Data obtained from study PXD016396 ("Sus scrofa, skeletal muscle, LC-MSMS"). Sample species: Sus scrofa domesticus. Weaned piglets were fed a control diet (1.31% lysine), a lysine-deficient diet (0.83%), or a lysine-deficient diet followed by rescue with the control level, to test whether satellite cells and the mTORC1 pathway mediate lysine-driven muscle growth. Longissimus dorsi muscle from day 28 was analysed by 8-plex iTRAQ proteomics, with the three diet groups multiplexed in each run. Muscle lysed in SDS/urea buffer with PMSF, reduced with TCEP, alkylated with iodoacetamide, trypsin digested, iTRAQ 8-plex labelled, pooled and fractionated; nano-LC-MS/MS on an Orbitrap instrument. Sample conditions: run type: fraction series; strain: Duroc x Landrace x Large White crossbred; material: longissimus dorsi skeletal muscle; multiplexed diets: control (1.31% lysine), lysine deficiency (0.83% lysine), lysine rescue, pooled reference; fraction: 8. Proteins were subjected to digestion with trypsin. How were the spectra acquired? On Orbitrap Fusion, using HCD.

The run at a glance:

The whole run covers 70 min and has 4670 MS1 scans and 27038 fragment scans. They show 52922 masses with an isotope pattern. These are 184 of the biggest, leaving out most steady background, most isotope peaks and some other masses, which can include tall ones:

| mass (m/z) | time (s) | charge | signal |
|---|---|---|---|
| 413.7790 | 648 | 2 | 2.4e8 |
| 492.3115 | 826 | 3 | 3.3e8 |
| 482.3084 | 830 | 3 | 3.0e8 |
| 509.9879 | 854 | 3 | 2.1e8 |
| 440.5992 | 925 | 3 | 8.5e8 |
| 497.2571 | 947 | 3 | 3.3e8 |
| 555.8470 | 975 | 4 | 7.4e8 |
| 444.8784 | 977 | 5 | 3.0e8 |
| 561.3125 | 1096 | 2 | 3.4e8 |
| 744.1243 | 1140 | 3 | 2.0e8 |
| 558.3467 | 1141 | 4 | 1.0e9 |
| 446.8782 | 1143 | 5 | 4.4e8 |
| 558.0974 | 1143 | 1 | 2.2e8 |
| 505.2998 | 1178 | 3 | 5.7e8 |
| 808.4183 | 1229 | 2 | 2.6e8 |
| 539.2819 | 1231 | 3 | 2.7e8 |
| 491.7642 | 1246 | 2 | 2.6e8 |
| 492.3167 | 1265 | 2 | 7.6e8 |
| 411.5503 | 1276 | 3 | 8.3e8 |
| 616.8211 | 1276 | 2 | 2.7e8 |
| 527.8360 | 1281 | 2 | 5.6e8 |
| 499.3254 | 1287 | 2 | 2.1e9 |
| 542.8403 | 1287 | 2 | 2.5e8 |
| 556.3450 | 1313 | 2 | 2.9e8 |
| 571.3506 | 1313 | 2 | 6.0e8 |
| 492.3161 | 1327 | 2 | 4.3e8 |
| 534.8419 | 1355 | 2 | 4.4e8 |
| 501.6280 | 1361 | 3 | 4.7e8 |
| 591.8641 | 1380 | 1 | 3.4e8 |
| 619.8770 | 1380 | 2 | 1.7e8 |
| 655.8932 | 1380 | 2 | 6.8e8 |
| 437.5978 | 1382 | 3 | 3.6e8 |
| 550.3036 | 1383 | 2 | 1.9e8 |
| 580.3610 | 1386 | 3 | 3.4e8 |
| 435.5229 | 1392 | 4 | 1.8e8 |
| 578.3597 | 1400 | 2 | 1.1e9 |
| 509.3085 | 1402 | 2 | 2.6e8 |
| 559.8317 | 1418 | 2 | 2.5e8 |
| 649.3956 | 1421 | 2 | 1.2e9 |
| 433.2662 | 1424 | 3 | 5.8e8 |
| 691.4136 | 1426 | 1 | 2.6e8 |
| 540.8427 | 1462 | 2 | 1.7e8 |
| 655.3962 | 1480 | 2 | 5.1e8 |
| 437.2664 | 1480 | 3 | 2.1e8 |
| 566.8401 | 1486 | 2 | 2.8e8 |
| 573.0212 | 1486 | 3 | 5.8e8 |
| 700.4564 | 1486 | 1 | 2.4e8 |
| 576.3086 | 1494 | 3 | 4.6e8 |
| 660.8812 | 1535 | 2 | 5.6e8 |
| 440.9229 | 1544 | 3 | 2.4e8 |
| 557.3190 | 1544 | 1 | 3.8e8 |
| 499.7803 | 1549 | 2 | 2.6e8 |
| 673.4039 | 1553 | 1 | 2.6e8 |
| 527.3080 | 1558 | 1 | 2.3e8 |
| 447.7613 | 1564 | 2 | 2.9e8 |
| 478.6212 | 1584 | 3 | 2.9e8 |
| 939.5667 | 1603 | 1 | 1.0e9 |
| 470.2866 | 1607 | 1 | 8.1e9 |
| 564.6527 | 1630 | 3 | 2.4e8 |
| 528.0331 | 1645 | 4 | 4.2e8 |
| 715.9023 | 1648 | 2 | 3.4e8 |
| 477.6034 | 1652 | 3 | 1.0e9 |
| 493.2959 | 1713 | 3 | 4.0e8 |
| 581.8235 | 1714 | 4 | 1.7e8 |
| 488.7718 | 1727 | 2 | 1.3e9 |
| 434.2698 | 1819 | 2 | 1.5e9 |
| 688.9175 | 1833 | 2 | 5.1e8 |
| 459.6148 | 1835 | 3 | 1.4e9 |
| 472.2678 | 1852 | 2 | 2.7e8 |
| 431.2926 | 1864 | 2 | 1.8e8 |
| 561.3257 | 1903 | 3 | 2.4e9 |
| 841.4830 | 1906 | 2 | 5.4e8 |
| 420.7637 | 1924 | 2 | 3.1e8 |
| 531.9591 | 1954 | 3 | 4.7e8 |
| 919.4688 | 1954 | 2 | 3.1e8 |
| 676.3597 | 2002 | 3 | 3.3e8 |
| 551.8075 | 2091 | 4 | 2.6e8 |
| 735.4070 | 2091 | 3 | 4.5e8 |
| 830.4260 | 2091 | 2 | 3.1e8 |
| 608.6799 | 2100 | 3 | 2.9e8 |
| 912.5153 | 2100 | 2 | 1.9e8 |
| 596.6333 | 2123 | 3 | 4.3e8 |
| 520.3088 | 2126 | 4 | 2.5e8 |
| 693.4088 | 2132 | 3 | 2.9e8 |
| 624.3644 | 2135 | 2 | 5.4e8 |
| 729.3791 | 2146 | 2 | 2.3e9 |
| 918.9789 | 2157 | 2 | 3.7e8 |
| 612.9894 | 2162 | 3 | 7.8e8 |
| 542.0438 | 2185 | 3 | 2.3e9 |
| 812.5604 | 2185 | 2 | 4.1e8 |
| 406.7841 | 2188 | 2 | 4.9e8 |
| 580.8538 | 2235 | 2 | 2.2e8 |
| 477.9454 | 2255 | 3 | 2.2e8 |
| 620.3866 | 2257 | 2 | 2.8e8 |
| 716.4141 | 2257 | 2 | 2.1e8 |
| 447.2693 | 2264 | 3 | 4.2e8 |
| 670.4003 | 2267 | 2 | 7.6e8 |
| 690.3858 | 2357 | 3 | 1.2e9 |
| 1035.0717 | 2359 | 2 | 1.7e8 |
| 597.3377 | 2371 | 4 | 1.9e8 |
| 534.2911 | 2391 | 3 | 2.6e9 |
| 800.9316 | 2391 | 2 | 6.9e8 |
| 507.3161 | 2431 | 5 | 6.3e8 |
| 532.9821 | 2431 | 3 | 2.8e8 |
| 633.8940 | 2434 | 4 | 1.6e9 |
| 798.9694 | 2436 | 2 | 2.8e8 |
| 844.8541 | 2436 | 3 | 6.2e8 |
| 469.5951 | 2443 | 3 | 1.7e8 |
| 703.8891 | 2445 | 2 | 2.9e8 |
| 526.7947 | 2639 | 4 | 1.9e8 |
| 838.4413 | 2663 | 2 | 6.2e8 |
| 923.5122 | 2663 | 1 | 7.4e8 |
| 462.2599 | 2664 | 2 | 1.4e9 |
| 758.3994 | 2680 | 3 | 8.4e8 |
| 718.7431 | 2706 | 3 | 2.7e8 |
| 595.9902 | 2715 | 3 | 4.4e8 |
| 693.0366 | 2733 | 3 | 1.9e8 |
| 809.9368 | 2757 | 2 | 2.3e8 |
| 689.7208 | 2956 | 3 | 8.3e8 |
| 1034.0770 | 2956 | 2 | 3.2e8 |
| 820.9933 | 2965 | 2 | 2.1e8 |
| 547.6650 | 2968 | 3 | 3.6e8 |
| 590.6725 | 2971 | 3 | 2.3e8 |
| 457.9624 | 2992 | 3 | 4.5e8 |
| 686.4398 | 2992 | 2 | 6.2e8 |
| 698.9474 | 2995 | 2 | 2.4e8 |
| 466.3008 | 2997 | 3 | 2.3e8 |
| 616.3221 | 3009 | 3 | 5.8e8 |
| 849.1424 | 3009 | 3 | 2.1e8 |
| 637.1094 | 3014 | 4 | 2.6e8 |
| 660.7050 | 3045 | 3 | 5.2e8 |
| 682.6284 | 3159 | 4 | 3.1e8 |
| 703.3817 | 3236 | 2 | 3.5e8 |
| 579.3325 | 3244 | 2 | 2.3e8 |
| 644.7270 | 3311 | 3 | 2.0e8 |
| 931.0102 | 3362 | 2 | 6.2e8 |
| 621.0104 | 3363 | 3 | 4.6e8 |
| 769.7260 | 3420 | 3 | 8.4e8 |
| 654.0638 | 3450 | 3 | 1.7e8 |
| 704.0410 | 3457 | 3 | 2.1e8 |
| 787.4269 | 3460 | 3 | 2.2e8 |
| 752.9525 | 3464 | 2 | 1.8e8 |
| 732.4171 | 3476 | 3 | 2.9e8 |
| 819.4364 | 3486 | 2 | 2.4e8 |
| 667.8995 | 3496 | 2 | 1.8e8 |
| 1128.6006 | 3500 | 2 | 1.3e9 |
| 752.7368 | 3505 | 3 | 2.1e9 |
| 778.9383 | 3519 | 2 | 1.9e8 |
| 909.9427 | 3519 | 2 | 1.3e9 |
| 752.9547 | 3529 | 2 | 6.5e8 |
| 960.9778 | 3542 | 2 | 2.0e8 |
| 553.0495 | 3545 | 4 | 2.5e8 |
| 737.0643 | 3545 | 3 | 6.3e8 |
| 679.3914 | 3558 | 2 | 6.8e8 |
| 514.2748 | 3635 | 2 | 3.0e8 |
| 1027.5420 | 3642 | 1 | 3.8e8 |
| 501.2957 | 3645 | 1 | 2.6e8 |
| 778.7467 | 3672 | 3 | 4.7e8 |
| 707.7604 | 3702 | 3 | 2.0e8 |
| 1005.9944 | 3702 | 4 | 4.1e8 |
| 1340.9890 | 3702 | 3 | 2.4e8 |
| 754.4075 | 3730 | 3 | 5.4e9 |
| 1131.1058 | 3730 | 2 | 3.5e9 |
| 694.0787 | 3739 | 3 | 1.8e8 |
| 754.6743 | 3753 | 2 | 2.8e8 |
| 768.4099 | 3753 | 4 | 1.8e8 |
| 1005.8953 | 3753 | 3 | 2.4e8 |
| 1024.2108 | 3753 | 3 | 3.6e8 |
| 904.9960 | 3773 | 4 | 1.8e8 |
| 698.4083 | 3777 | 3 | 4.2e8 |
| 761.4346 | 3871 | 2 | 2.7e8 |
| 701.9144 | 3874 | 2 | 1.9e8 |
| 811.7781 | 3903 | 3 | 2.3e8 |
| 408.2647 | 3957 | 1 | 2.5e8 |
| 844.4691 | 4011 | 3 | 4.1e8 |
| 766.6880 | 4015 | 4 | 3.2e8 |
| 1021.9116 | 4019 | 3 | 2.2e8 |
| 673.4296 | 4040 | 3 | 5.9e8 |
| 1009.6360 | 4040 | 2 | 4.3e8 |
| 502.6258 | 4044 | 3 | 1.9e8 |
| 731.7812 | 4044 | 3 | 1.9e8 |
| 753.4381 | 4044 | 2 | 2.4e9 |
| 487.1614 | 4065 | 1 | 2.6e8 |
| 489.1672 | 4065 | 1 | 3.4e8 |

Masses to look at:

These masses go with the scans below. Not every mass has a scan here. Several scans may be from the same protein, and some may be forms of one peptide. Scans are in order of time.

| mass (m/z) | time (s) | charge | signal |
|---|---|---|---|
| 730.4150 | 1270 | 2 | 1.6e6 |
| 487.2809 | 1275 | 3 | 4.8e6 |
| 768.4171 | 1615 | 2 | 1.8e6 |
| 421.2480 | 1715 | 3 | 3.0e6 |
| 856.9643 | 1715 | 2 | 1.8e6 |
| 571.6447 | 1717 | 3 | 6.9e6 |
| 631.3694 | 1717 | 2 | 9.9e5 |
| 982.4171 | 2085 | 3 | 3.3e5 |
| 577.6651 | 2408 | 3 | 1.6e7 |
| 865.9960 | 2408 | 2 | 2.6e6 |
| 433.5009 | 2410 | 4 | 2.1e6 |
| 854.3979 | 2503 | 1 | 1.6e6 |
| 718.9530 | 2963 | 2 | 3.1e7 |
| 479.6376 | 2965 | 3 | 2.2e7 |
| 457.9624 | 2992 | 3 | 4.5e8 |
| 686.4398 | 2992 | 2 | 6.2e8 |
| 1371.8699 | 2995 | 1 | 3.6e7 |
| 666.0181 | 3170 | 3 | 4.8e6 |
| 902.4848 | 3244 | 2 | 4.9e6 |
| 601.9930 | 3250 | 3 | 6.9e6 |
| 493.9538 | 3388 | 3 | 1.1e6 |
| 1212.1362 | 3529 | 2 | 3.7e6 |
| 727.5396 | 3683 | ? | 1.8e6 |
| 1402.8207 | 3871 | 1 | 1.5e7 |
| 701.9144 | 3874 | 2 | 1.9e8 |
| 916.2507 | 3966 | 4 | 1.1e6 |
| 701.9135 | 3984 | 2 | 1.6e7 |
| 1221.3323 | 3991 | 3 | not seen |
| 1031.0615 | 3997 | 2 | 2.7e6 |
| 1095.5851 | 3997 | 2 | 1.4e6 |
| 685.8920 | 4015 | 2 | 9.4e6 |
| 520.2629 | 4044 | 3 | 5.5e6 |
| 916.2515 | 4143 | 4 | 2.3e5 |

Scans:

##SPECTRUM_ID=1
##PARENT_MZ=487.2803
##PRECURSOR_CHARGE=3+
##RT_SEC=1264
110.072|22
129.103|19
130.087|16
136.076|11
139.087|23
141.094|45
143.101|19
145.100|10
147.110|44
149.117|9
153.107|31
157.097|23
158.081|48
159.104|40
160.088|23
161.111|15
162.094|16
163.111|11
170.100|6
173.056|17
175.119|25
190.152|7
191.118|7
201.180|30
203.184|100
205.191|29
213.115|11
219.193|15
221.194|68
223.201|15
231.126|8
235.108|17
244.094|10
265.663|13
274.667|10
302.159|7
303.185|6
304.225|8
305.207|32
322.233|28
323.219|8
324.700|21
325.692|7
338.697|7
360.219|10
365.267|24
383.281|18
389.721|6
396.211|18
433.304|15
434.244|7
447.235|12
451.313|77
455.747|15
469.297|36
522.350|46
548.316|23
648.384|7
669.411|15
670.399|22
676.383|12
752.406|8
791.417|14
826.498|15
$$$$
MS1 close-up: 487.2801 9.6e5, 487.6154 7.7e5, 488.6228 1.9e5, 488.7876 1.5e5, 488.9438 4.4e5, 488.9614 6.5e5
Best candidate: [+304.2054]-KDGADFAK[+304.2054] [tentative] or K[+304.2054]DGADFAK[+304.2054] [doubtful]
Protein: Fructose-bisphosphate aldolase (ALDOA, A0A8D1HN75)
What each peak is (first sequence): y(1) = 451.313, y(2) = 522.350, y(3) = 669.411, b(1) = 433.304, b(2) 2+ = 274.667, b(3) 2+ = 303.185, b(4) = 676.383, b(4) 2+ = 338.697, b(5) = 791.417, b(5) 2+ = 396.211, b(2)-H2O 2+ = 265.663

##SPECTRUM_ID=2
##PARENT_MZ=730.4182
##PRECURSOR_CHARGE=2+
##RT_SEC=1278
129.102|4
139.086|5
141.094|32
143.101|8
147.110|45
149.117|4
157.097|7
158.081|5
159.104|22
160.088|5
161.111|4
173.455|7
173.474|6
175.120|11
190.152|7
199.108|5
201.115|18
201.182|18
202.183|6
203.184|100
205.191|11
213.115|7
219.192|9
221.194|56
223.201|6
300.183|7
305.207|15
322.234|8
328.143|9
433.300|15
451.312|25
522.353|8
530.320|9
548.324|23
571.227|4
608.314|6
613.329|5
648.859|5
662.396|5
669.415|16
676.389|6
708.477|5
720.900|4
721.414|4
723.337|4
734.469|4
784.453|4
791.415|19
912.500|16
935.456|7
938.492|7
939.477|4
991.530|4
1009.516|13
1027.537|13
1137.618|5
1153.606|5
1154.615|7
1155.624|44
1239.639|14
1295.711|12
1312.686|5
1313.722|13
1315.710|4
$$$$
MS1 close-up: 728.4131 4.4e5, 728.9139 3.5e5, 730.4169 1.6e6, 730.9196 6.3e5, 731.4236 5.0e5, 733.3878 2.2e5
Best candidate: K[+304.2054]DGADFAK[+304.2054] [leaning] or [+304.2054]-KDGADFAK[+304.2054] [doubtful]
Protein: Fructose-bisphosphate aldolase (ALDOA, A0A8D1HN75)
What each peak is (first sequence): y(1) = 451.312, y(2) = 522.353, y(3) = 669.415, y(4) = 784.453, y(6) = 912.500, y(7) = 1027.537, b(2) = 548.324, b(4) = 676.389, b(5) = 791.415, b(6) = 938.492, b(7) = 1009.516, b(2)-H2O = 530.320, b(7)-H2O = 991.530, prec-H2O 2+ = 721.414

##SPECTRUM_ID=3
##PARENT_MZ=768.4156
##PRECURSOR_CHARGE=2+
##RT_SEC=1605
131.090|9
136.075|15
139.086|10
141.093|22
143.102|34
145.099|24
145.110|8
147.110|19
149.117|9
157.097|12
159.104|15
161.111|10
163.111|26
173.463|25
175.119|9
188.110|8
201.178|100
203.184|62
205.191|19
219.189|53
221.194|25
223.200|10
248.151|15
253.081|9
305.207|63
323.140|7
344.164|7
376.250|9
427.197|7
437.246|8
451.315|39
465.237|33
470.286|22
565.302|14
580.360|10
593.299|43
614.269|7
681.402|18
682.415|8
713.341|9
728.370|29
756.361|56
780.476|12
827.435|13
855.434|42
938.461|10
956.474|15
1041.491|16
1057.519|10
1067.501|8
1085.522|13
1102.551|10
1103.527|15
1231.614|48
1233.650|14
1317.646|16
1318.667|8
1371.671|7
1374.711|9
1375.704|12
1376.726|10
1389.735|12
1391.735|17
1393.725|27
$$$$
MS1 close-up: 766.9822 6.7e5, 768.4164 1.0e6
Best candidate: [+304.2054]-C[+57.0215]QYVTEK[+304.2054] [confident]
Protein: Fructose-bisphosphate aldolase (ALDOA, A0A8D1HN75)
What each peak is: y(1) = 451.315, y(2) = 580.360, y(3) = 681.402, y(4) = 780.476, b(1) = 465.237, b(2) = 593.299, b(3) = 756.361, b(4) = 855.434, b(5) = 956.474, b(6) = 1085.522, b(5)-H2O = 938.461, b(6)-H2O = 1067.501, a(1) = 437.246, a(2) = 565.302, a(3) = 728.370, a(4) = 827.435, a(6) = 1057.519, Y immonium = 136.075

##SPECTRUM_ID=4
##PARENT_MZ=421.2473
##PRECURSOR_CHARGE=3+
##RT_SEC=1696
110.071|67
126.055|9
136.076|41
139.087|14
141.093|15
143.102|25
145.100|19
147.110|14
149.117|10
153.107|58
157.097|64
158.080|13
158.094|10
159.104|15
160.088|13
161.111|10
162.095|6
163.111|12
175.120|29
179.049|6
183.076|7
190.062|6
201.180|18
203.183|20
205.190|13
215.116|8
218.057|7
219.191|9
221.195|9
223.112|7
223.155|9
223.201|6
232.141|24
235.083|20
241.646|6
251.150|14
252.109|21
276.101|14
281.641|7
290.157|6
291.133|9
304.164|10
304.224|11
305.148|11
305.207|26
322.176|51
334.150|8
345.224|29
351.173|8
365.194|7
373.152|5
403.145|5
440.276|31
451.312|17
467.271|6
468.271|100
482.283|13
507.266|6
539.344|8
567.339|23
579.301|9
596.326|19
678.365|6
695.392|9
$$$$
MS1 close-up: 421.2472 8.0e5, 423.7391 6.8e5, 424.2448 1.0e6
Best candidate: [+304.2054]-YVVNHLGR [confident]
Protein: NADH dehydrogenase [ubiquinone] 1 alpha subcomplex subunit 9, mitochondrial (NDUFA9, A0A287AE88)
What each peak is: y(1) = 175.120, y(2) = 232.141, y(3) = 345.224, y(4) = 482.283, y(4) 2+ = 241.646, y(5) = 596.326, y(6) = 695.392, b(1) = 468.271, b(2) = 567.339, y(1)-NH3 = 158.094, y(2)-NH3 = 215.116, y(5)-NH3 = 579.301, y(5)-NH3 2+ = 290.157, y(6)-NH3 = 678.365, a(1) = 440.276, a(2) = 539.344, internal NHL = 365.194, H immonium = 110.071, Y immonium = 136.076

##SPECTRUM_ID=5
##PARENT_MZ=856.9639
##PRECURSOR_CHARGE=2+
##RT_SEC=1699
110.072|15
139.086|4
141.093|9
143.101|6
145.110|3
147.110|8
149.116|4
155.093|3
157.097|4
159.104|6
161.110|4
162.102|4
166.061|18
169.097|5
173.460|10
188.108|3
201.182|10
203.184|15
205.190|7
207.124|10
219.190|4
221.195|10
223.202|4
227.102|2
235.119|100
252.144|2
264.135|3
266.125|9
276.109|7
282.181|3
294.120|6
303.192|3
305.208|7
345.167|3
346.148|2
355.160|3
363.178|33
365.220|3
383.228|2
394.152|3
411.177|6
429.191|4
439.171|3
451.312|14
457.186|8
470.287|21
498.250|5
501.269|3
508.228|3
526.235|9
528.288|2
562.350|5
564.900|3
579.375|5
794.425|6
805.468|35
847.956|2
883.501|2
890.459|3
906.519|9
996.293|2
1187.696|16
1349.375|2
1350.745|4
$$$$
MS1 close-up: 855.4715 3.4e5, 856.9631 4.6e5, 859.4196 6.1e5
Best candidate: PHQYPALTPEQK[+304.2054] [confident]
Protein: Fructose-bisphosphate aldolase (ALDOA, A0A8D1HN75)
What each peak is: y(1) = 451.312, y(2) = 579.375, y(4) = 805.468, y(5) = 906.519, y(8) = 1187.696, y(9) = 1350.745, b(2) = 235.119, b(3) = 363.178, b(4) = 526.235, y(2)-NH3 = 562.350, b(3)-H2O = 345.167, b(3)-NH3 = 346.148, b(4)-H2O = 508.228, b(8)-H2O = 890.459, a(2) = 207.124, prec-H2O 2+ = 847.956, internal PA = 169.097, internal PE = 227.102, internal HQ = 266.125, internal PAL = 282.181, internal PEQ = 355.160, internal PALT = 383.228, H immonium = 110.072

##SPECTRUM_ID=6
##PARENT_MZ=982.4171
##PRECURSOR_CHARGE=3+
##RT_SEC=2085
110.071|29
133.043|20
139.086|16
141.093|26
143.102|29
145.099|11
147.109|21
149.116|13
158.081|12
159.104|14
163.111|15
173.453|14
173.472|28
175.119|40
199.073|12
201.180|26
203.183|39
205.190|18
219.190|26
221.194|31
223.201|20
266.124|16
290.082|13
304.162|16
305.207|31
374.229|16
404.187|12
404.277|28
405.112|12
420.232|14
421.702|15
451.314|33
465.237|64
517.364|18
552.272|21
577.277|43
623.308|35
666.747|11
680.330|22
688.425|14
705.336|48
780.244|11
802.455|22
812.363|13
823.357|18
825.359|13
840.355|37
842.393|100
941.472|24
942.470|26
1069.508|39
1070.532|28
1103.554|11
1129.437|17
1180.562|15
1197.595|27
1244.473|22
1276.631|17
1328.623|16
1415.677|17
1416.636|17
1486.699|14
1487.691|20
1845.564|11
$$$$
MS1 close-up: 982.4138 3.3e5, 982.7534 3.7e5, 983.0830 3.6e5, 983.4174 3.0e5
Best candidate: [+304.2054]-C[+57.0215]SAGC[+57.0215]C[+57.0215]EDSQASMQQVHQC[+57.0215]IER [confident]
Protein: Protein FAM136A (A0A8D1UHR6)
What each peak is: y(1) = 175.119, y(2) = 304.162, y(4) = 577.277, y(5) = 705.336, y(6) = 842.393, y(6) 2+ = 421.702, y(7) = 941.472, y(8) = 1069.508, y(9) = 1197.595, y(10) = 1328.623, y(11) = 1415.677, y(12) = 1486.699, b(1) = 465.237, b(2) = 552.272, b(3) = 623.308, b(4) = 680.330, b(5) = 840.355, b(7) = 1129.437, b(8) = 1244.473, y(6)-NH3 = 825.359, y(9)-NH3 = 1180.562, internal HQ = 266.124, internal C[+57.0215]E = 290.082, H immonium = 110.071, C(cam) immonium = 133.043, y(7) isotope = 942.470, y(12) isotope = 1487.691

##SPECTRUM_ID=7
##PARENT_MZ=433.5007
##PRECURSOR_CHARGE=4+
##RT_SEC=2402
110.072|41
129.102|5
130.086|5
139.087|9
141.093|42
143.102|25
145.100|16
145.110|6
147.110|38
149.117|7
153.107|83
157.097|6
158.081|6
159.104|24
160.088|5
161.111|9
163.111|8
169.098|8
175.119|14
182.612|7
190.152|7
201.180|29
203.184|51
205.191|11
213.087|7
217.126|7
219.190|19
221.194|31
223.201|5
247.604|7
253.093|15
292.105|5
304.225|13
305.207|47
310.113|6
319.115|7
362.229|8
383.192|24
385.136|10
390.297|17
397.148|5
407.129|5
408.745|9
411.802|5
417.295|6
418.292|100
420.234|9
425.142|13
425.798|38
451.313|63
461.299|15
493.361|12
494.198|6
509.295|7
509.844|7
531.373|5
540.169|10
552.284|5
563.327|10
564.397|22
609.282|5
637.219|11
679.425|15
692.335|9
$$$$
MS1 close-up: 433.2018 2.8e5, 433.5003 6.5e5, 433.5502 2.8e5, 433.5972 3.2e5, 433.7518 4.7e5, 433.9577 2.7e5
Best candidate: [+304.2054]-ILPDGDHDLK[+304.2054] [confident]
Protein: Fructose-bisphosphate aldolase (ALDOA, A0A8D1HN75)
What each peak is: y(1) = 451.313, y(2) = 564.397, y(3) = 679.425, y(4) 2+ = 408.745, y(7) 2+ = 552.284, b(1) = 418.292, b(2) = 531.373, a(1) = 390.297, internal GDH = 310.113, internal PDGDHD = 637.219, H immonium = 110.072, intact tag = 305.207

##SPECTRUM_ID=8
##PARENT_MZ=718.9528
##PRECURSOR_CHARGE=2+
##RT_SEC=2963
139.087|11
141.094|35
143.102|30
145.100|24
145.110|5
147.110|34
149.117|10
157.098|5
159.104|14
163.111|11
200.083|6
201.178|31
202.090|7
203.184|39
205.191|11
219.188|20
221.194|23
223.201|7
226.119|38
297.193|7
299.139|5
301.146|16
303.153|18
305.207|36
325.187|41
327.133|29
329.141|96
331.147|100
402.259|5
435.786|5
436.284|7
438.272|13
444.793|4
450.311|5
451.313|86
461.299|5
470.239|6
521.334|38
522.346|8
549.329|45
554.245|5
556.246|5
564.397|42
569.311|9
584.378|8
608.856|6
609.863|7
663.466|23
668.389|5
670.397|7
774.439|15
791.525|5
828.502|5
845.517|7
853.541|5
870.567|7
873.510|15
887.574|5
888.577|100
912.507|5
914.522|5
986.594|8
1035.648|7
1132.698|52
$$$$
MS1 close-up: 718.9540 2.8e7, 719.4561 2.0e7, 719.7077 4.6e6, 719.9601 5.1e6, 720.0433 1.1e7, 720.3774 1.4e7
Best candidate: [+304.2054]-PFPQVIK[+304.2054] [confident]
Protein: Fructose-bisphosphate aldolase (ALDOA, A0A8D1HN75)
What each peak is: y(1) = 451.313, y(2) = 564.397, y(3) = 663.466, y(4) = 791.525, y(5) = 888.577, y(5) 2+ = 444.793, y(6) = 1035.648, b(1) = 402.259, b(2) = 549.329, b(4) = 774.439, b(5) = 873.510, b(6) = 986.594, y(5)-NH3 2+ = 436.284, a(2) = 521.334, a(5) = 845.517, internal PQV = 325.187

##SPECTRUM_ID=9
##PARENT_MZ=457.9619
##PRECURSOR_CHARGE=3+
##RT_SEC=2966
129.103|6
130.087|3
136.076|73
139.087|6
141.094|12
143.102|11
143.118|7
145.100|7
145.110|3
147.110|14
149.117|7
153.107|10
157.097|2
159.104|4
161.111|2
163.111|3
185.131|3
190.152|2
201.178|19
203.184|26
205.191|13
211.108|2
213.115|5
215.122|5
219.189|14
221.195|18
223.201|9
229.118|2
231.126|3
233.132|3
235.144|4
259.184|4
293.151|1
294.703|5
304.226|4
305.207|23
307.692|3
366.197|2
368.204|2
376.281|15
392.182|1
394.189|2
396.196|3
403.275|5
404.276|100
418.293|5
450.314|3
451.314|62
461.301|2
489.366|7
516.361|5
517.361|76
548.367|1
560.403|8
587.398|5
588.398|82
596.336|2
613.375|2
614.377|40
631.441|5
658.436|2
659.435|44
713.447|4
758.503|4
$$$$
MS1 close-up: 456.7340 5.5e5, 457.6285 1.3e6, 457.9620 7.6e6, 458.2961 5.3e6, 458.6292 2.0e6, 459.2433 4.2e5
Best candidate: [+304.2054]-VLAAVYK[+304.2054] [confident]
Protein: Fructose-bisphosphate aldolase (ALDOA, A0A8D1HN75)
What each peak is: y(1) = 451.314, y(2) = 614.377, y(2) 2+ = 307.692, y(3) = 713.447, b(1) = 404.276, b(2) = 517.361, b(3) = 588.398, b(4) = 659.435, b(5) = 758.503, a(1) = 376.281, a(2) = 489.366, a(3) = 560.403, a(4) = 631.441, Y immonium = 136.076

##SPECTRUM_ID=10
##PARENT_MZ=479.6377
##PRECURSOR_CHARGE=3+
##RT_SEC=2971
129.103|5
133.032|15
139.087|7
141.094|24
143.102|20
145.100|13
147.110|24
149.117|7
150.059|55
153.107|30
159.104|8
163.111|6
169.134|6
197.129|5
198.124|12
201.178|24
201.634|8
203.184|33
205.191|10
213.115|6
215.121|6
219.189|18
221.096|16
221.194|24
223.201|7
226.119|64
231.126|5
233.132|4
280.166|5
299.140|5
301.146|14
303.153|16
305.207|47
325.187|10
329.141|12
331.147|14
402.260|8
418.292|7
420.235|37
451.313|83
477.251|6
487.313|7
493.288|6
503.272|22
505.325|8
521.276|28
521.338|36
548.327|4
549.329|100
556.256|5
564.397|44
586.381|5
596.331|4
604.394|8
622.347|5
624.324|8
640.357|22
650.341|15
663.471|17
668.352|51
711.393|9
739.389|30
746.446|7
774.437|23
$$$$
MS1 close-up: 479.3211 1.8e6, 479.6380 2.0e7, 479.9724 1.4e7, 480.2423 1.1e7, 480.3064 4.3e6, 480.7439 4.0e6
Same neutral mass as scan 8, in a different charge state and at about the same time. Recurring here: scan 8's b(1), b(2), b(4), y(1), y(2) and y(3).
Best candidate: [+304.2054]-PFPQVIK[+304.2054] [confident]
Protein: Fructose-bisphosphate aldolase (ALDOA, A0A8D1HN75)
What each peak is: y(1) = 451.313, y(2) = 564.397, y(3) = 663.471, b(1) = 402.260, b(2) = 549.329, b(4) = 774.437, a(2) = 521.338, a(4) = 746.446, intact tag = 305.207

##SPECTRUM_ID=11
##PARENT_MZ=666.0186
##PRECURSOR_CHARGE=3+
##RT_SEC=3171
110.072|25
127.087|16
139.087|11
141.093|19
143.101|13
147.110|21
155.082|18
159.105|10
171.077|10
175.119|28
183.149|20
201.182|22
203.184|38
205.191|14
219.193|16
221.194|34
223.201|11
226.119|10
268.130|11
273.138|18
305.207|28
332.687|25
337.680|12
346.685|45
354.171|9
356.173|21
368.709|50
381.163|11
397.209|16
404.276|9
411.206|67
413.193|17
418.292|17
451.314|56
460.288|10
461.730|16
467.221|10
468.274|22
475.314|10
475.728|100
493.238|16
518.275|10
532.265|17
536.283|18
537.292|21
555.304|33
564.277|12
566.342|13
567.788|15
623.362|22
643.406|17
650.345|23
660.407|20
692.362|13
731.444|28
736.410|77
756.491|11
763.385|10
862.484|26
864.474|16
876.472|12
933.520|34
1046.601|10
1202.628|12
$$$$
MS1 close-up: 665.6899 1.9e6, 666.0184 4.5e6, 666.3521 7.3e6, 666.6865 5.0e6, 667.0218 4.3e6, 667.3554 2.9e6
Best candidate: [+304.2054]-YSHEEIAMATVTALR [confident]
Protein: Fructose-bisphosphate aldolase (ALDOA, A0A8D1HN75)
What each peak is: y(1) = 175.119, y(4) = 460.288, y(6) = 660.407, y(7) = 731.444, y(8) = 862.484, y(9) = 933.520, y(10) = 1046.601, b(1) = 468.274, b(2) = 555.304, b(3) = 692.362, b(3) 2+ = 346.685, b(4) 2+ = 411.206, b(5) 2+ = 475.728, b(6) 2+ = 532.265, b(7) 2+ = 567.788, b(2)-H2O = 537.292, b(3)-H2O 2+ = 337.680, H immonium = 110.072

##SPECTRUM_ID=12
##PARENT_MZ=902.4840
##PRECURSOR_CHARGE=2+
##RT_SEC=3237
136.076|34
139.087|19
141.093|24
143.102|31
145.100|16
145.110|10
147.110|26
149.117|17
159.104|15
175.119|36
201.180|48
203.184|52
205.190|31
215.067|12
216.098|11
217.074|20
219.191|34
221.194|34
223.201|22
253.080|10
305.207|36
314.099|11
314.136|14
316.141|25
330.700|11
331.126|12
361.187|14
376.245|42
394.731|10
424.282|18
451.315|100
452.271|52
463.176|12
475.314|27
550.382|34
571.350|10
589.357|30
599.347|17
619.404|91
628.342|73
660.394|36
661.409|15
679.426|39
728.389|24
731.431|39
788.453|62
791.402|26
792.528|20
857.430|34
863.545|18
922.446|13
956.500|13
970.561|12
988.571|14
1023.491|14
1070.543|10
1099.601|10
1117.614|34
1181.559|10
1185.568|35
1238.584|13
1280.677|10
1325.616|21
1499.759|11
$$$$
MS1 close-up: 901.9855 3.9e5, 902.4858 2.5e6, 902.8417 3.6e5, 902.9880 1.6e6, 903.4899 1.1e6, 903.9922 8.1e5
Best candidate: [+304.2054]-FFEEVNDPAK[+304.2054] [confident]
Protein: Very long-chain specific acyl-CoA dehydrogenase, mitochondrial (ACADVL, A0A0B8RTA8)
What each peak is: y(1) = 451.315, y(3) = 619.404, b(2) = 599.347, b(3) = 728.389, b(4) = 857.430, b(5) = 956.500, b(6) = 1070.543, b(7) = 1185.568, a(1) = 424.282, a(2) = 571.350

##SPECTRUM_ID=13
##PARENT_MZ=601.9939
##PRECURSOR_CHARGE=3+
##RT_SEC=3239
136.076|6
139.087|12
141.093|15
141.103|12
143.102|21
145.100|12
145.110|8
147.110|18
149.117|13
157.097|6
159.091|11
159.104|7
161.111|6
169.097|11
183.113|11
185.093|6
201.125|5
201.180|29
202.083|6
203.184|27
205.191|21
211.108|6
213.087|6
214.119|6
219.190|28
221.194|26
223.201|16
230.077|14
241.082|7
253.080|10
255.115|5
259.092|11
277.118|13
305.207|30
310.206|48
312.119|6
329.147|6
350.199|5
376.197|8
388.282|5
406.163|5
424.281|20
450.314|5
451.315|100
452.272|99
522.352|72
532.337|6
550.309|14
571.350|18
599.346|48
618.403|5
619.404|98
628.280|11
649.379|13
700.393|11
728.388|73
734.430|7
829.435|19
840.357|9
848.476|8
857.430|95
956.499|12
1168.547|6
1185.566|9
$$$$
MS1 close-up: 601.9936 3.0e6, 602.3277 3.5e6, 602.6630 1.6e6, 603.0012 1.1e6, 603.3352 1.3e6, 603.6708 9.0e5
Same neutral mass as scan 12, at another charge and at about the same time. The peaks in common include that scan's b(2), b(3), b(4), b(5), b(7), y(1) and y(3).
Best candidate: [+304.2054]-FFEEVNDPAK[+304.2054] [confident]
Protein: Very long-chain specific acyl-CoA dehydrogenase, mitochondrial (ACADVL, A0A0B8RTA8)
What each peak is: y(1) = 451.315, y(2) = 522.352, y(3) = 619.404, y(3) 2+ = 310.206, y(4) = 734.430, y(5) = 848.476, b(2) = 599.346, b(3) = 728.388, b(4) = 857.430, b(5) = 956.499, b(7) = 1185.566, b(7)-NH3 = 1168.547, a(1) = 424.281, a(2) = 571.350, a(3) = 700.393, a(4) = 829.435, internal PA-CO = 141.103, internal PA = 169.097, internal ND-CO = 202.083, internal DP = 213.087, internal VN = 214.119, internal ND = 230.077, internal EE-H2O = 241.082, internal EE = 259.092, internal FE = 277.118
Likely co-fragmented peptide: [+304.2054]-SSAVLAWLK[+304.2054]PDHDGGSR, 4+, precursor 601.83. Ions: b(3) = 550.309, y(6) = 628.280, b(4) = 649.379, y(8) = 840.357

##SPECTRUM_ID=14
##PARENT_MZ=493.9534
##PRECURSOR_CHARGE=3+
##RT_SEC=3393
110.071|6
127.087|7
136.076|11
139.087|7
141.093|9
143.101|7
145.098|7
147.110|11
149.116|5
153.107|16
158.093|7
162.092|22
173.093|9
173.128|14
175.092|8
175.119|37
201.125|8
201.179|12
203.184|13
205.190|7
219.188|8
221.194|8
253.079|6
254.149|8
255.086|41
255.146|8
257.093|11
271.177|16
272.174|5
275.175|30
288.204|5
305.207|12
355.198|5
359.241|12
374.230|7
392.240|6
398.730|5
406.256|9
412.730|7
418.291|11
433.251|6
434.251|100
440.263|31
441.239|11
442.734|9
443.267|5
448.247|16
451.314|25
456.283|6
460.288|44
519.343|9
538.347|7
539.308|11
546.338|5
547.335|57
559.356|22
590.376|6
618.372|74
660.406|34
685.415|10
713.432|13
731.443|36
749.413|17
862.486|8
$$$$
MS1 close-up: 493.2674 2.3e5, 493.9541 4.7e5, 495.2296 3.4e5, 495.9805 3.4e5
Compared with scan 11, the neutral mass is about 516.20 Da lighter. Recurring here: that scan's y(1), y(4), y(6), y(7) and y(8).
Best candidate: [+304.2054]-EIAMATVTALR [confident]
Protein: Fructose-bisphosphate aldolase (ALDOA, A0A8D1HN75)
What each peak is: y(1) = 175.119, y(2) = 288.204, y(3) = 359.241, y(4) = 460.288, y(5) = 559.356, y(6) = 660.406, y(7) = 731.443, y(8) = 862.486, b(1) = 434.251, b(2) = 547.335, b(3) = 618.372, b(4) = 749.413, y(1)-NH3 = 158.093, y(2)-NH3 = 271.177, y(4)-NH3 = 443.267, y(7)-H2O = 713.432, a(1) = 406.256, a(2) = 519.343, a(3) = 590.376, internal AT-CO = 145.098, internal AT = 173.093, internal TV-CO = 173.128, internal TV = 201.125

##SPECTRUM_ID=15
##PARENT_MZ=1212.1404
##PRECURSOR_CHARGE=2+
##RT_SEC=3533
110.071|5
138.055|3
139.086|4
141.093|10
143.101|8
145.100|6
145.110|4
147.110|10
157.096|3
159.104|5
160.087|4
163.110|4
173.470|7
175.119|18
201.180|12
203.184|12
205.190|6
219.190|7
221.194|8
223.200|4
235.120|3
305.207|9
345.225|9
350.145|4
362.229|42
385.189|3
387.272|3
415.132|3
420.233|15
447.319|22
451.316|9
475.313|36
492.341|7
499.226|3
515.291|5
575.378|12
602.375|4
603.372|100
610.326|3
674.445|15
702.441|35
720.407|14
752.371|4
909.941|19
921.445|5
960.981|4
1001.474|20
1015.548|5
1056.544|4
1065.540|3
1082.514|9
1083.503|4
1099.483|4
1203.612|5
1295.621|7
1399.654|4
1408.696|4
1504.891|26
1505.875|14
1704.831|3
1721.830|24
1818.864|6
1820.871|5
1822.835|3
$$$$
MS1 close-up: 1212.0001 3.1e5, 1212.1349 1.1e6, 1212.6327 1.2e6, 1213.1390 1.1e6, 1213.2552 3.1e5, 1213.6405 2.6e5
Best candidate: [+304.2054]-GLQVPSELGGVGLC[+57.0215]NTQYAR [leaning]
Protein: Very long-chain specific acyl-CoA dehydrogenase, mitochondrial (ACADVL, A0A0B8RTA8), if the peptide is right
What each peak is: y(1) = 175.119, y(6) = 752.371, y(9) = 1082.514, y(12) = 1295.621, y(13) = 1408.696, y(16) = 1721.830, y(17) = 1820.871, b(1) = 362.229, b(2) = 475.313, b(3) = 603.372, b(4) = 702.441, y(16)-NH3 = 1704.831, a(2) = 447.319, a(3) = 575.378, a(4) = 674.445, prec-NH3 2+ = 1203.612, internal GV = 157.096

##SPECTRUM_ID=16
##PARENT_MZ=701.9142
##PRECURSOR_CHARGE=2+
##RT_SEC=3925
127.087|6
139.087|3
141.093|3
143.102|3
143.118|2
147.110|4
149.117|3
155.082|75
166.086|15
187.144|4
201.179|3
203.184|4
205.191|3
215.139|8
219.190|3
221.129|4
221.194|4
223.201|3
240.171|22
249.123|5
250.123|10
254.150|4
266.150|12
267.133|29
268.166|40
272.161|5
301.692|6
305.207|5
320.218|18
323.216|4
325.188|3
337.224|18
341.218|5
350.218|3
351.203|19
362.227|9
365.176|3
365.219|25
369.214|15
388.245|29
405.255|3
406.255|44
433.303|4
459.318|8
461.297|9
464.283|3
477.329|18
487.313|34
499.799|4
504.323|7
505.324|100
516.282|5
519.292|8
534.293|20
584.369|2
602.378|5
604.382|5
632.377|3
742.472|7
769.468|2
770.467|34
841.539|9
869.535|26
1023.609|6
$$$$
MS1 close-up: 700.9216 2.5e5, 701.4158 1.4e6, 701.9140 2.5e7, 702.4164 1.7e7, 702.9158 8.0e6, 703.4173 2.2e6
Best candidate: [+304.2054]-TVPPAVPGITF [confident]
Protein: Fructose-bisphosphate aldolase (ALDOA, A0A8D1HN75)
What each peak is: y(1) = 166.086, y(2) = 267.133, y(5) = 534.293, b(1) = 406.255, b(2) = 505.324, b(3) = 602.378, b(5) = 770.467, b(6) = 869.535, b(8) = 1023.609, y(2)-H2O = 249.123, y(5)-H2O = 516.282, b(2)-H2O = 487.313, b(3)-H2O = 584.369, a(2) = 477.329, a(5) = 742.472, a(6) = 841.539, internal PG-CO = 127.087, internal PG = 155.082, internal IT-CO = 187.144, internal IT = 215.139, internal VPG = 254.150, internal PPA = 266.150, internal PAV = 268.166, internal GIT = 272.161, internal AVPG = 325.188, internal VPPA = 365.219, internal PGIT = 369.214, internal PPAVPG = 519.292

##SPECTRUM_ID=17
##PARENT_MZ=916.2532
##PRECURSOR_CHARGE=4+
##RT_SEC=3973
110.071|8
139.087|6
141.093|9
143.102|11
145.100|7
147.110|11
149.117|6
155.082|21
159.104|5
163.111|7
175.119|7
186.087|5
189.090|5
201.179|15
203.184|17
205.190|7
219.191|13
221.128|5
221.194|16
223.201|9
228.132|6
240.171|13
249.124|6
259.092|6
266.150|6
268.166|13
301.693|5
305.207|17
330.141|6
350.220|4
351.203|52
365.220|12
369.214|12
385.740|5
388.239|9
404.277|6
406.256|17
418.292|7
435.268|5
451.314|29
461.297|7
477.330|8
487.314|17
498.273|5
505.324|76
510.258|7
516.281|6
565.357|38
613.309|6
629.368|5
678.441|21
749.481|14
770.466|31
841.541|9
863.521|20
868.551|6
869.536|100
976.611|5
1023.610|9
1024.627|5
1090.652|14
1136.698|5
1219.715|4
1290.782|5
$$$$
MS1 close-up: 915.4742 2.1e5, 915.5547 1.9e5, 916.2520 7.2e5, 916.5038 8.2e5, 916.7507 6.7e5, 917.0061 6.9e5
Compared with scan 16, the neutral mass is about 2259.17 Da heavier. Shared peaks include that scan's b(1), b(2), b(5), b(6) and b(8).
Best candidate: [+304.2054]-TVPPAVPGITFLSGGQSEEEASINLNAINK[+304.2054] [fairly confident]
Protein: Fructose-bisphosphate aldolase (ALDOA, A0A8D1HN75)
What each peak is: y(1) = 451.314, y(2) = 565.357, y(3) = 678.441, y(4) = 749.481, y(5) = 863.521, y(6) = 976.611, y(7) = 1090.652, y(9) = 1290.782, b(1) = 406.256, b(2) = 505.324, b(5) = 770.466, b(6) = 869.536, b(8) = 1023.610, b(9) = 1136.698, b(2)-H2O = 487.314, b(10)-H2O = 1219.715, a(2) = 477.330, a(6) = 841.541, internal PG = 155.082, internal GQ = 186.087, internal TF-CO = 221.128, internal IN = 228.132, internal TF = 249.124, internal EE = 259.092, internal PPA = 266.150, internal PAV = 268.166, internal SGGQ = 330.141, internal VPPA = 365.220, internal PGIT = 369.214, internal PGITF = 516.281

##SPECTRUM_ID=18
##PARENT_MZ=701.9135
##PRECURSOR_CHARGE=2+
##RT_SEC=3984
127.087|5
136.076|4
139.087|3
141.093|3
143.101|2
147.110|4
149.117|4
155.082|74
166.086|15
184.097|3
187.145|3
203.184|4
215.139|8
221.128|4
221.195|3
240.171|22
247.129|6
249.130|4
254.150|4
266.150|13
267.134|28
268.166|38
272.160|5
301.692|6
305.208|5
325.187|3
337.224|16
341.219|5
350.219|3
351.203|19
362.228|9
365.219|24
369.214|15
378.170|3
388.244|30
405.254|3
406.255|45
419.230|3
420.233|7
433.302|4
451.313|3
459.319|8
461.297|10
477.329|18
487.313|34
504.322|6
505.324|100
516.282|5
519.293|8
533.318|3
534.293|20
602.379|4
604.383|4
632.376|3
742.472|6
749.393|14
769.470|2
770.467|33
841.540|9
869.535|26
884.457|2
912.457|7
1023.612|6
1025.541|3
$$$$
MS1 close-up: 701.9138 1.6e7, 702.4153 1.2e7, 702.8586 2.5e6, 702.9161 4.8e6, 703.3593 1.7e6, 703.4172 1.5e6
The same precursor as scan 16. Recurring here: scan 16's b(2), b(3), b(5), b(6), b(8), y(1), y(2) and y(5).
Best candidate: [+304.2054]-TVPPAVPGITF [confident]
Protein: Fructose-bisphosphate aldolase (ALDOA, A0A8D1HN75)
What each peak is: y(1) = 166.086, y(2) = 267.134, y(5) = 534.293, b(1) = 406.255, b(2) = 505.324, b(3) = 602.379, b(5) = 770.467, b(6) = 869.535, b(8) = 1023.612, y(4)-H2O = 419.230, y(5)-H2O = 516.282, b(2)-H2O = 487.313, a(2) = 477.329, a(5) = 742.472, a(6) = 841.540, internal PG-CO = 127.087, internal PG = 155.082, internal IT-CO = 187.145, internal IT = 215.139, internal VPG = 254.150, internal PPA = 266.150, internal PAV = 268.166, internal GIT = 272.160, internal AVPG = 325.187, internal VPPA = 365.219, internal PGIT = 369.214, internal PPAVPG = 519.293

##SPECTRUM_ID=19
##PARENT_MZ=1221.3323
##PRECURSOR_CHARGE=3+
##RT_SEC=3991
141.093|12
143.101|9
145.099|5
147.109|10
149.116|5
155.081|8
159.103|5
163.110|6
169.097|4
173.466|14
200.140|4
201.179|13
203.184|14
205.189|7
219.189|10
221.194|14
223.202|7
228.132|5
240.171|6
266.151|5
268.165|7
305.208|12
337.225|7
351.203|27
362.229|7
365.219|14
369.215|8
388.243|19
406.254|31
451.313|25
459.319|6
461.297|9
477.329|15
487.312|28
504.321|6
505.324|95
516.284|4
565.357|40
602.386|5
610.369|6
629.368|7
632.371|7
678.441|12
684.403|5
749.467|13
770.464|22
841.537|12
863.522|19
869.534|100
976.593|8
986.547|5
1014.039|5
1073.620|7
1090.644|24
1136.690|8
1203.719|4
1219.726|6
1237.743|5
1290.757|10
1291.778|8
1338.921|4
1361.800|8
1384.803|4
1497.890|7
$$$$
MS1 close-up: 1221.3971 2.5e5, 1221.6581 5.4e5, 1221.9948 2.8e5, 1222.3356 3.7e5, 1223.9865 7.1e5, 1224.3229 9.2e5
The same neutral mass as scan 17, in a different charge state and at about the same time. Shared peaks include scan 17's b(9), y(1), y(2), y(3), y(5), y(6), y(7) and y(9).
Best candidate: [+304.2054]-TVPPAVPGITFLSGGQSEEEASINLNAINK[+304.2054] [confident]
Protein: Fructose-bisphosphate aldolase (ALDOA, A0A8D1HN75)
What each peak is: y(1) = 451.313, y(2) = 565.357, y(3) = 678.441, y(5) = 863.522, y(6) = 976.593, y(7) = 1090.644, y(8) = 1203.719, y(9) = 1290.757, y(10) = 1361.800, b(1) = 406.254, b(2) = 505.324, b(5) = 770.464, b(6) = 869.534, b(9) = 1136.690, b(10) = 1237.743, b(11) = 1384.803, b(12) = 1497.890, y(7)-NH3 = 1073.620, b(2)-H2O = 487.312, b(10)-H2O = 1219.726, a(2) = 477.329, a(6) = 841.537, internal PG = 155.081, internal PA = 169.097, internal IN-CO = 200.140, internal IN = 228.132, internal PAV = 268.165, internal VPPA = 365.219, intact tag = 305.208

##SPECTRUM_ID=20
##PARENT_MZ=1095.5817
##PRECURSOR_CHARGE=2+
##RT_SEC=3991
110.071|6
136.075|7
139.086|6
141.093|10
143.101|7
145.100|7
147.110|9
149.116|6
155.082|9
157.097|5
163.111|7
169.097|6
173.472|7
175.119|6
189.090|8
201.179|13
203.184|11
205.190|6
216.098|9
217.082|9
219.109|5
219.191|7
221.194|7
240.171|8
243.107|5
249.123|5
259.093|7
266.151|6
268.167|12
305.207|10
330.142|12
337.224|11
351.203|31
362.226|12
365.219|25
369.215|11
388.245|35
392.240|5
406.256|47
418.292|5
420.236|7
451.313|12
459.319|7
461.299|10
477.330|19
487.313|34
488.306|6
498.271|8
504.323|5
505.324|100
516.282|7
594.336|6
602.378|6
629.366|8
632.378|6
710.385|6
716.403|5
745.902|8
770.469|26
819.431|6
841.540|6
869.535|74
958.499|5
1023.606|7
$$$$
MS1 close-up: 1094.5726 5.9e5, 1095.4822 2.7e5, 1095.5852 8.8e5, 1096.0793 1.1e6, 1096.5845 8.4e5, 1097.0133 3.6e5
Compared with scan 16, the neutral mass is about 787.33 Da heavier. Shared peaks include scan 16's b(1), b(2), b(3), b(5), b(6) and b(8).
Best candidate: [+304.2054]-TVPPAVPGITFLSGGQSEE [leaning]
Protein: Fructose-bisphosphate aldolase (ALDOA, A0A8D1HN75), if the peptide is right
What each peak is: b(1) = 406.256, b(2) = 505.324, b(3) = 602.378, b(5) = 770.469, b(6) = 869.535, b(8) = 1023.606, y(2)-H2O = 259.093, b(2)-H2O = 487.313, a(2) = 477.330, a(6) = 841.540, internal GGQ = 243.107, internal VPPA = 365.219, internal PGITF = 516.282

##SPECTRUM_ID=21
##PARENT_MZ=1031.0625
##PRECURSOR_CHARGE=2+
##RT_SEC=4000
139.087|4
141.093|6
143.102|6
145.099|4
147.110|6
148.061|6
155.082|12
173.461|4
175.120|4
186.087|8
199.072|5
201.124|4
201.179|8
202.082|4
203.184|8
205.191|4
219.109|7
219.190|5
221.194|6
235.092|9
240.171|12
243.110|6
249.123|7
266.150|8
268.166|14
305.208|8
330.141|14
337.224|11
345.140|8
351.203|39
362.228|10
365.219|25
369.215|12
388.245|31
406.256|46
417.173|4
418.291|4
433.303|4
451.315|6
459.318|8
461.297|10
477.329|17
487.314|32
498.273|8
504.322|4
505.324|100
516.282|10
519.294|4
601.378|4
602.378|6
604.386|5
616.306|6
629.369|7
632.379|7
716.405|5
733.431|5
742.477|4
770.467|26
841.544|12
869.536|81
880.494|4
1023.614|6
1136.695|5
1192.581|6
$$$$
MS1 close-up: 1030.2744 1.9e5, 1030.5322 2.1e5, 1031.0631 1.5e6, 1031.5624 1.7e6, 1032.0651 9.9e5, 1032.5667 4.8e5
Against scan 16, the neutral mass is about 658.30 Da heavier. The peaks in common include that scan's b(1), b(2), b(3), b(5), b(6) and b(8). Shifted by that mass: scan 16's y(5) to 1192.581 (y(12) here).
Best candidate: [+304.2054]-TVPPAVPGITFLSGGQSE [confident]
Protein: Fructose-bisphosphate aldolase (ALDOA, A0A8D1HN75)
What each peak is: y(1) = 148.061, y(2) = 235.092, y(12) = 1192.581, b(1) = 406.256, b(2) = 505.324, b(3) = 602.378, b(5) = 770.467, b(6) = 869.536, b(8) = 1023.614, b(9) = 1136.695, y(3)-H2O = 345.140, b(2)-H2O = 487.314, a(2) = 477.329, a(5) = 742.477, a(6) = 841.544, internal PG = 155.082, internal GQ = 186.087, internal LS = 201.124, internal SGG = 202.082, internal GGQ = 243.110, internal TF = 249.123, internal PPA = 266.150, internal PAV = 268.166, internal SGGQ = 330.141, internal VPPA = 365.219, internal PGIT = 369.215, internal PGITF = 516.282, internal PPAVPG = 519.294

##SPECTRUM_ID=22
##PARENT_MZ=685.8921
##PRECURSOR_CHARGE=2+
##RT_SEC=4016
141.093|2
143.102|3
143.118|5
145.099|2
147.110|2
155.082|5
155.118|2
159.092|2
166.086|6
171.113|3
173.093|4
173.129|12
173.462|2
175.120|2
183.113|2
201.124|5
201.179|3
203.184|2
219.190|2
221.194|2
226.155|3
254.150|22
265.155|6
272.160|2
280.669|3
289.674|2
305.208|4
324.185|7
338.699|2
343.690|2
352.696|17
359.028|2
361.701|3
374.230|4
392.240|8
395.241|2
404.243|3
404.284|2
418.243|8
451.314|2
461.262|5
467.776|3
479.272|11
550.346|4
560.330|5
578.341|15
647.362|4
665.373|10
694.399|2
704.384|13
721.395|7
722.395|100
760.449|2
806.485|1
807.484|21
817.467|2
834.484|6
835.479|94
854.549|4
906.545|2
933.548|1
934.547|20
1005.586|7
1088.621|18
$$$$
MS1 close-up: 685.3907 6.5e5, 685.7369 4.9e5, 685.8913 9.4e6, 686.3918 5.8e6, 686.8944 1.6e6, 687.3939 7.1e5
Best candidate: [+304.2054]-SSVSGIVATVF [confident]
Protein: NADH dehydrogenase [ubiquinone] 1 alpha subcomplex subunit 9, mitochondrial (NDUFA9, A0A287AE88)
What each peak is: y(1) = 166.086, y(2) = 265.155, b(1) = 392.240, b(2) = 479.272, b(3) = 578.341, b(4) = 665.373, b(5) = 722.395, b(6) = 835.479, b(7) = 934.547, b(8) = 1005.586, b(2)-H2O = 461.262, b(3)-H2O = 560.330, b(4)-H2O = 647.362, b(5)-H2O = 704.384, b(6)-H2O = 817.467, b(9)-H2O = 1088.621, a(3) = 550.346, a(5) = 694.399, a(6) = 807.484, internal GI-CO = 143.118, internal AT-H2O = 155.082, internal GI = 171.113, internal AT = 173.093, internal TV-CO = 173.129, internal TV-H2O = 183.113, internal TV = 201.124, internal VAT-H2O = 254.150, internal VAT = 272.160

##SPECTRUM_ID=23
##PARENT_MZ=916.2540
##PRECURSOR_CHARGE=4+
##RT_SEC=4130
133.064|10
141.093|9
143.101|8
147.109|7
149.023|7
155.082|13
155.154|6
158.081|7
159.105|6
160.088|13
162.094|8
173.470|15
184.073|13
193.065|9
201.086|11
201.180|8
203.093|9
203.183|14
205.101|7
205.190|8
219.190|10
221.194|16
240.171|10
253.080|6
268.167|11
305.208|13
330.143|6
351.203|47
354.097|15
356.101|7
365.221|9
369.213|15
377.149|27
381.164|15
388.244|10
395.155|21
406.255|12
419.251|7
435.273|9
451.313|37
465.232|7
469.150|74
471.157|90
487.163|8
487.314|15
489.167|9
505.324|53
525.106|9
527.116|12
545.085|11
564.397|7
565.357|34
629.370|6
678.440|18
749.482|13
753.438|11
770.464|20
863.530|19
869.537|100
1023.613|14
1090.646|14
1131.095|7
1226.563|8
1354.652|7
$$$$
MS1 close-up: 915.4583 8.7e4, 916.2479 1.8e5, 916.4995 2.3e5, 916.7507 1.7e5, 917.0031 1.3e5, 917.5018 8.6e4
Same precursor as scan 17, but 3 min later. Recurring here: scan 17's b(6), b(8), y(1), y(2), y(3), y(4), y(5) and y(7).
Best candidate: [+304.2054]-TVPPAVPGITFLSGGQSEEEASINLNAINK[+304.2054] [fairly confident]
Protein: Fructose-bisphosphate aldolase (ALDOA, A0A8D1HN75)
What each peak is: y(1) = 451.313, y(2) = 565.357, y(3) = 678.440, y(4) = 749.482, y(5) = 863.530, y(7) = 1090.646, b(1) = 406.255, b(2) = 505.324, b(5) = 770.464, b(6) = 869.537, b(8) = 1023.613, y(19)-NH3 2+ = 1131.095, b(2)-H2O = 487.314, internal PGIT = 369.213, intact tag = 305.208

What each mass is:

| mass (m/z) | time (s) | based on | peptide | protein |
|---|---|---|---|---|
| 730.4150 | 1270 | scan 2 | K[+304.2054]DGADFAK[+304.2054] (site uncertain) | ALDOA |
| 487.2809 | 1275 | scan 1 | [+304.2054]-KDGADFAK[+304.2054] (site uncertain) | ALDOA |
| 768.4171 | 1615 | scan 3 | [+304.2054]-C[+57.0215]QYVTEK[+304.2054] | ALDOA |
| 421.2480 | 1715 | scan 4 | [+304.2054]-YVVNHLGR | NDUFA9 |
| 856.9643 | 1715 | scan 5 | PHQYPALTPEQK[+304.2054] | ALDOA |
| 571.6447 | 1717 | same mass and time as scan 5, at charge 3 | PHQYPALTPEQK[+304.2054] | ALDOA |
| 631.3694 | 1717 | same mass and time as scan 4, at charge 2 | [+304.2054]-YVVNHLGR | NDUFA9 |
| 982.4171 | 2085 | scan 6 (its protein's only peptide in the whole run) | [+304.2054]-C[+57.0215]SAGC[+57.0215]C[+57.0215]EDSQASMQQVHQC[+57.0215]IER | Protein FAM136A (A0A8D1UHR6) (rests on one peptide) |
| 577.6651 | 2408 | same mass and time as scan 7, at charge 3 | [+304.2054]-ILPDGDHDLK[+304.2054] | ALDOA |
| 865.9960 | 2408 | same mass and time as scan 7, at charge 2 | [+304.2054]-ILPDGDHDLK[+304.2054] | ALDOA |
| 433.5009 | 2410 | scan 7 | [+304.2054]-ILPDGDHDLK[+304.2054] | ALDOA |
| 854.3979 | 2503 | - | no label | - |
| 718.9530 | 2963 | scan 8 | [+304.2054]-PFPQVIK[+304.2054] | ALDOA |
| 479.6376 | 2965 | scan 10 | [+304.2054]-PFPQVIK[+304.2054] | ALDOA |
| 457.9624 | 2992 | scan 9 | [+304.2054]-VLAAVYK[+304.2054] | ALDOA |
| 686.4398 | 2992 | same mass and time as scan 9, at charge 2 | [+304.2054]-VLAAVYK[+304.2054] | ALDOA |
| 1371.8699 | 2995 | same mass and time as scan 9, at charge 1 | [+304.2054]-VLAAVYK[+304.2054] | ALDOA |
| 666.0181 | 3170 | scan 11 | [+304.2054]-YSHEEIAMATVTALR | ALDOA |
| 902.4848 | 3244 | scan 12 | [+304.2054]-FFEEVNDPAK[+304.2054] | ACADVL |
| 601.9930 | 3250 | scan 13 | [+304.2054]-FFEEVNDPAK[+304.2054] | ACADVL |
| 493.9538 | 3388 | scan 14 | [+304.2054]-EIAMATVTALR | ALDOA |
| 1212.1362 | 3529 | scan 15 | [+304.2054]-GLQVPSELGGVGLC[+57.0215]NTQYAR (uncertain) | ACADVL, if the peptide is right |
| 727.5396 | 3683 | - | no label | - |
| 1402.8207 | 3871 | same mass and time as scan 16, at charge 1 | [+304.2054]-TVPPAVPGITF | ALDOA |
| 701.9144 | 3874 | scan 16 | [+304.2054]-TVPPAVPGITF | ALDOA |
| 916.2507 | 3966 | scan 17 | [+304.2054]-TVPPAVPGITFLSGGQSEEEASINLNAINK[+304.2054] | ALDOA |
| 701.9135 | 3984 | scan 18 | [+304.2054]-TVPPAVPGITF | ALDOA |
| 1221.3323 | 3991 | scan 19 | [+304.2054]-TVPPAVPGITFLSGGQSEEEASINLNAINK[+304.2054] | ALDOA |
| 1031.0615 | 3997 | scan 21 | [+304.2054]-TVPPAVPGITFLSGGQSE | ALDOA |
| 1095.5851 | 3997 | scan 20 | [+304.2054]-TVPPAVPGITFLSGGQSEE (uncertain) | ALDOA, if the peptide is right |
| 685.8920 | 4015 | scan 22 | [+304.2054]-SSVSGIVATVF | NDUFA9 |
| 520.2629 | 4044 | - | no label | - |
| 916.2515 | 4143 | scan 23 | [+304.2054]-TVPPAVPGITFLSGGQSEEEASINLNAINK[+304.2054] | ALDOA |

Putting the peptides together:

- Scans 1, 2, 3, 5, 7, 8, 9, 10, 11, 14, 16, 17, 18, 19, 21 and 23: 11 peptides of Fructose-bisphosphate aldolase (ALDOA, A0A8D1HN75). These scans cover residues 174-185, 265-271, 312-319, 363-372, 374-387, 416-430 and 432-461 of its 536 residues. Scan 20 may belong here too.
- Scans 4 and 22: 2 peptides of NADH dehydrogenase [ubiquinone] 1 alpha subcomplex subunit 9, mitochondrial (NDUFA9, A0A287AE88). These scans cover residues 49-59 and 68-75 of its 407 residues.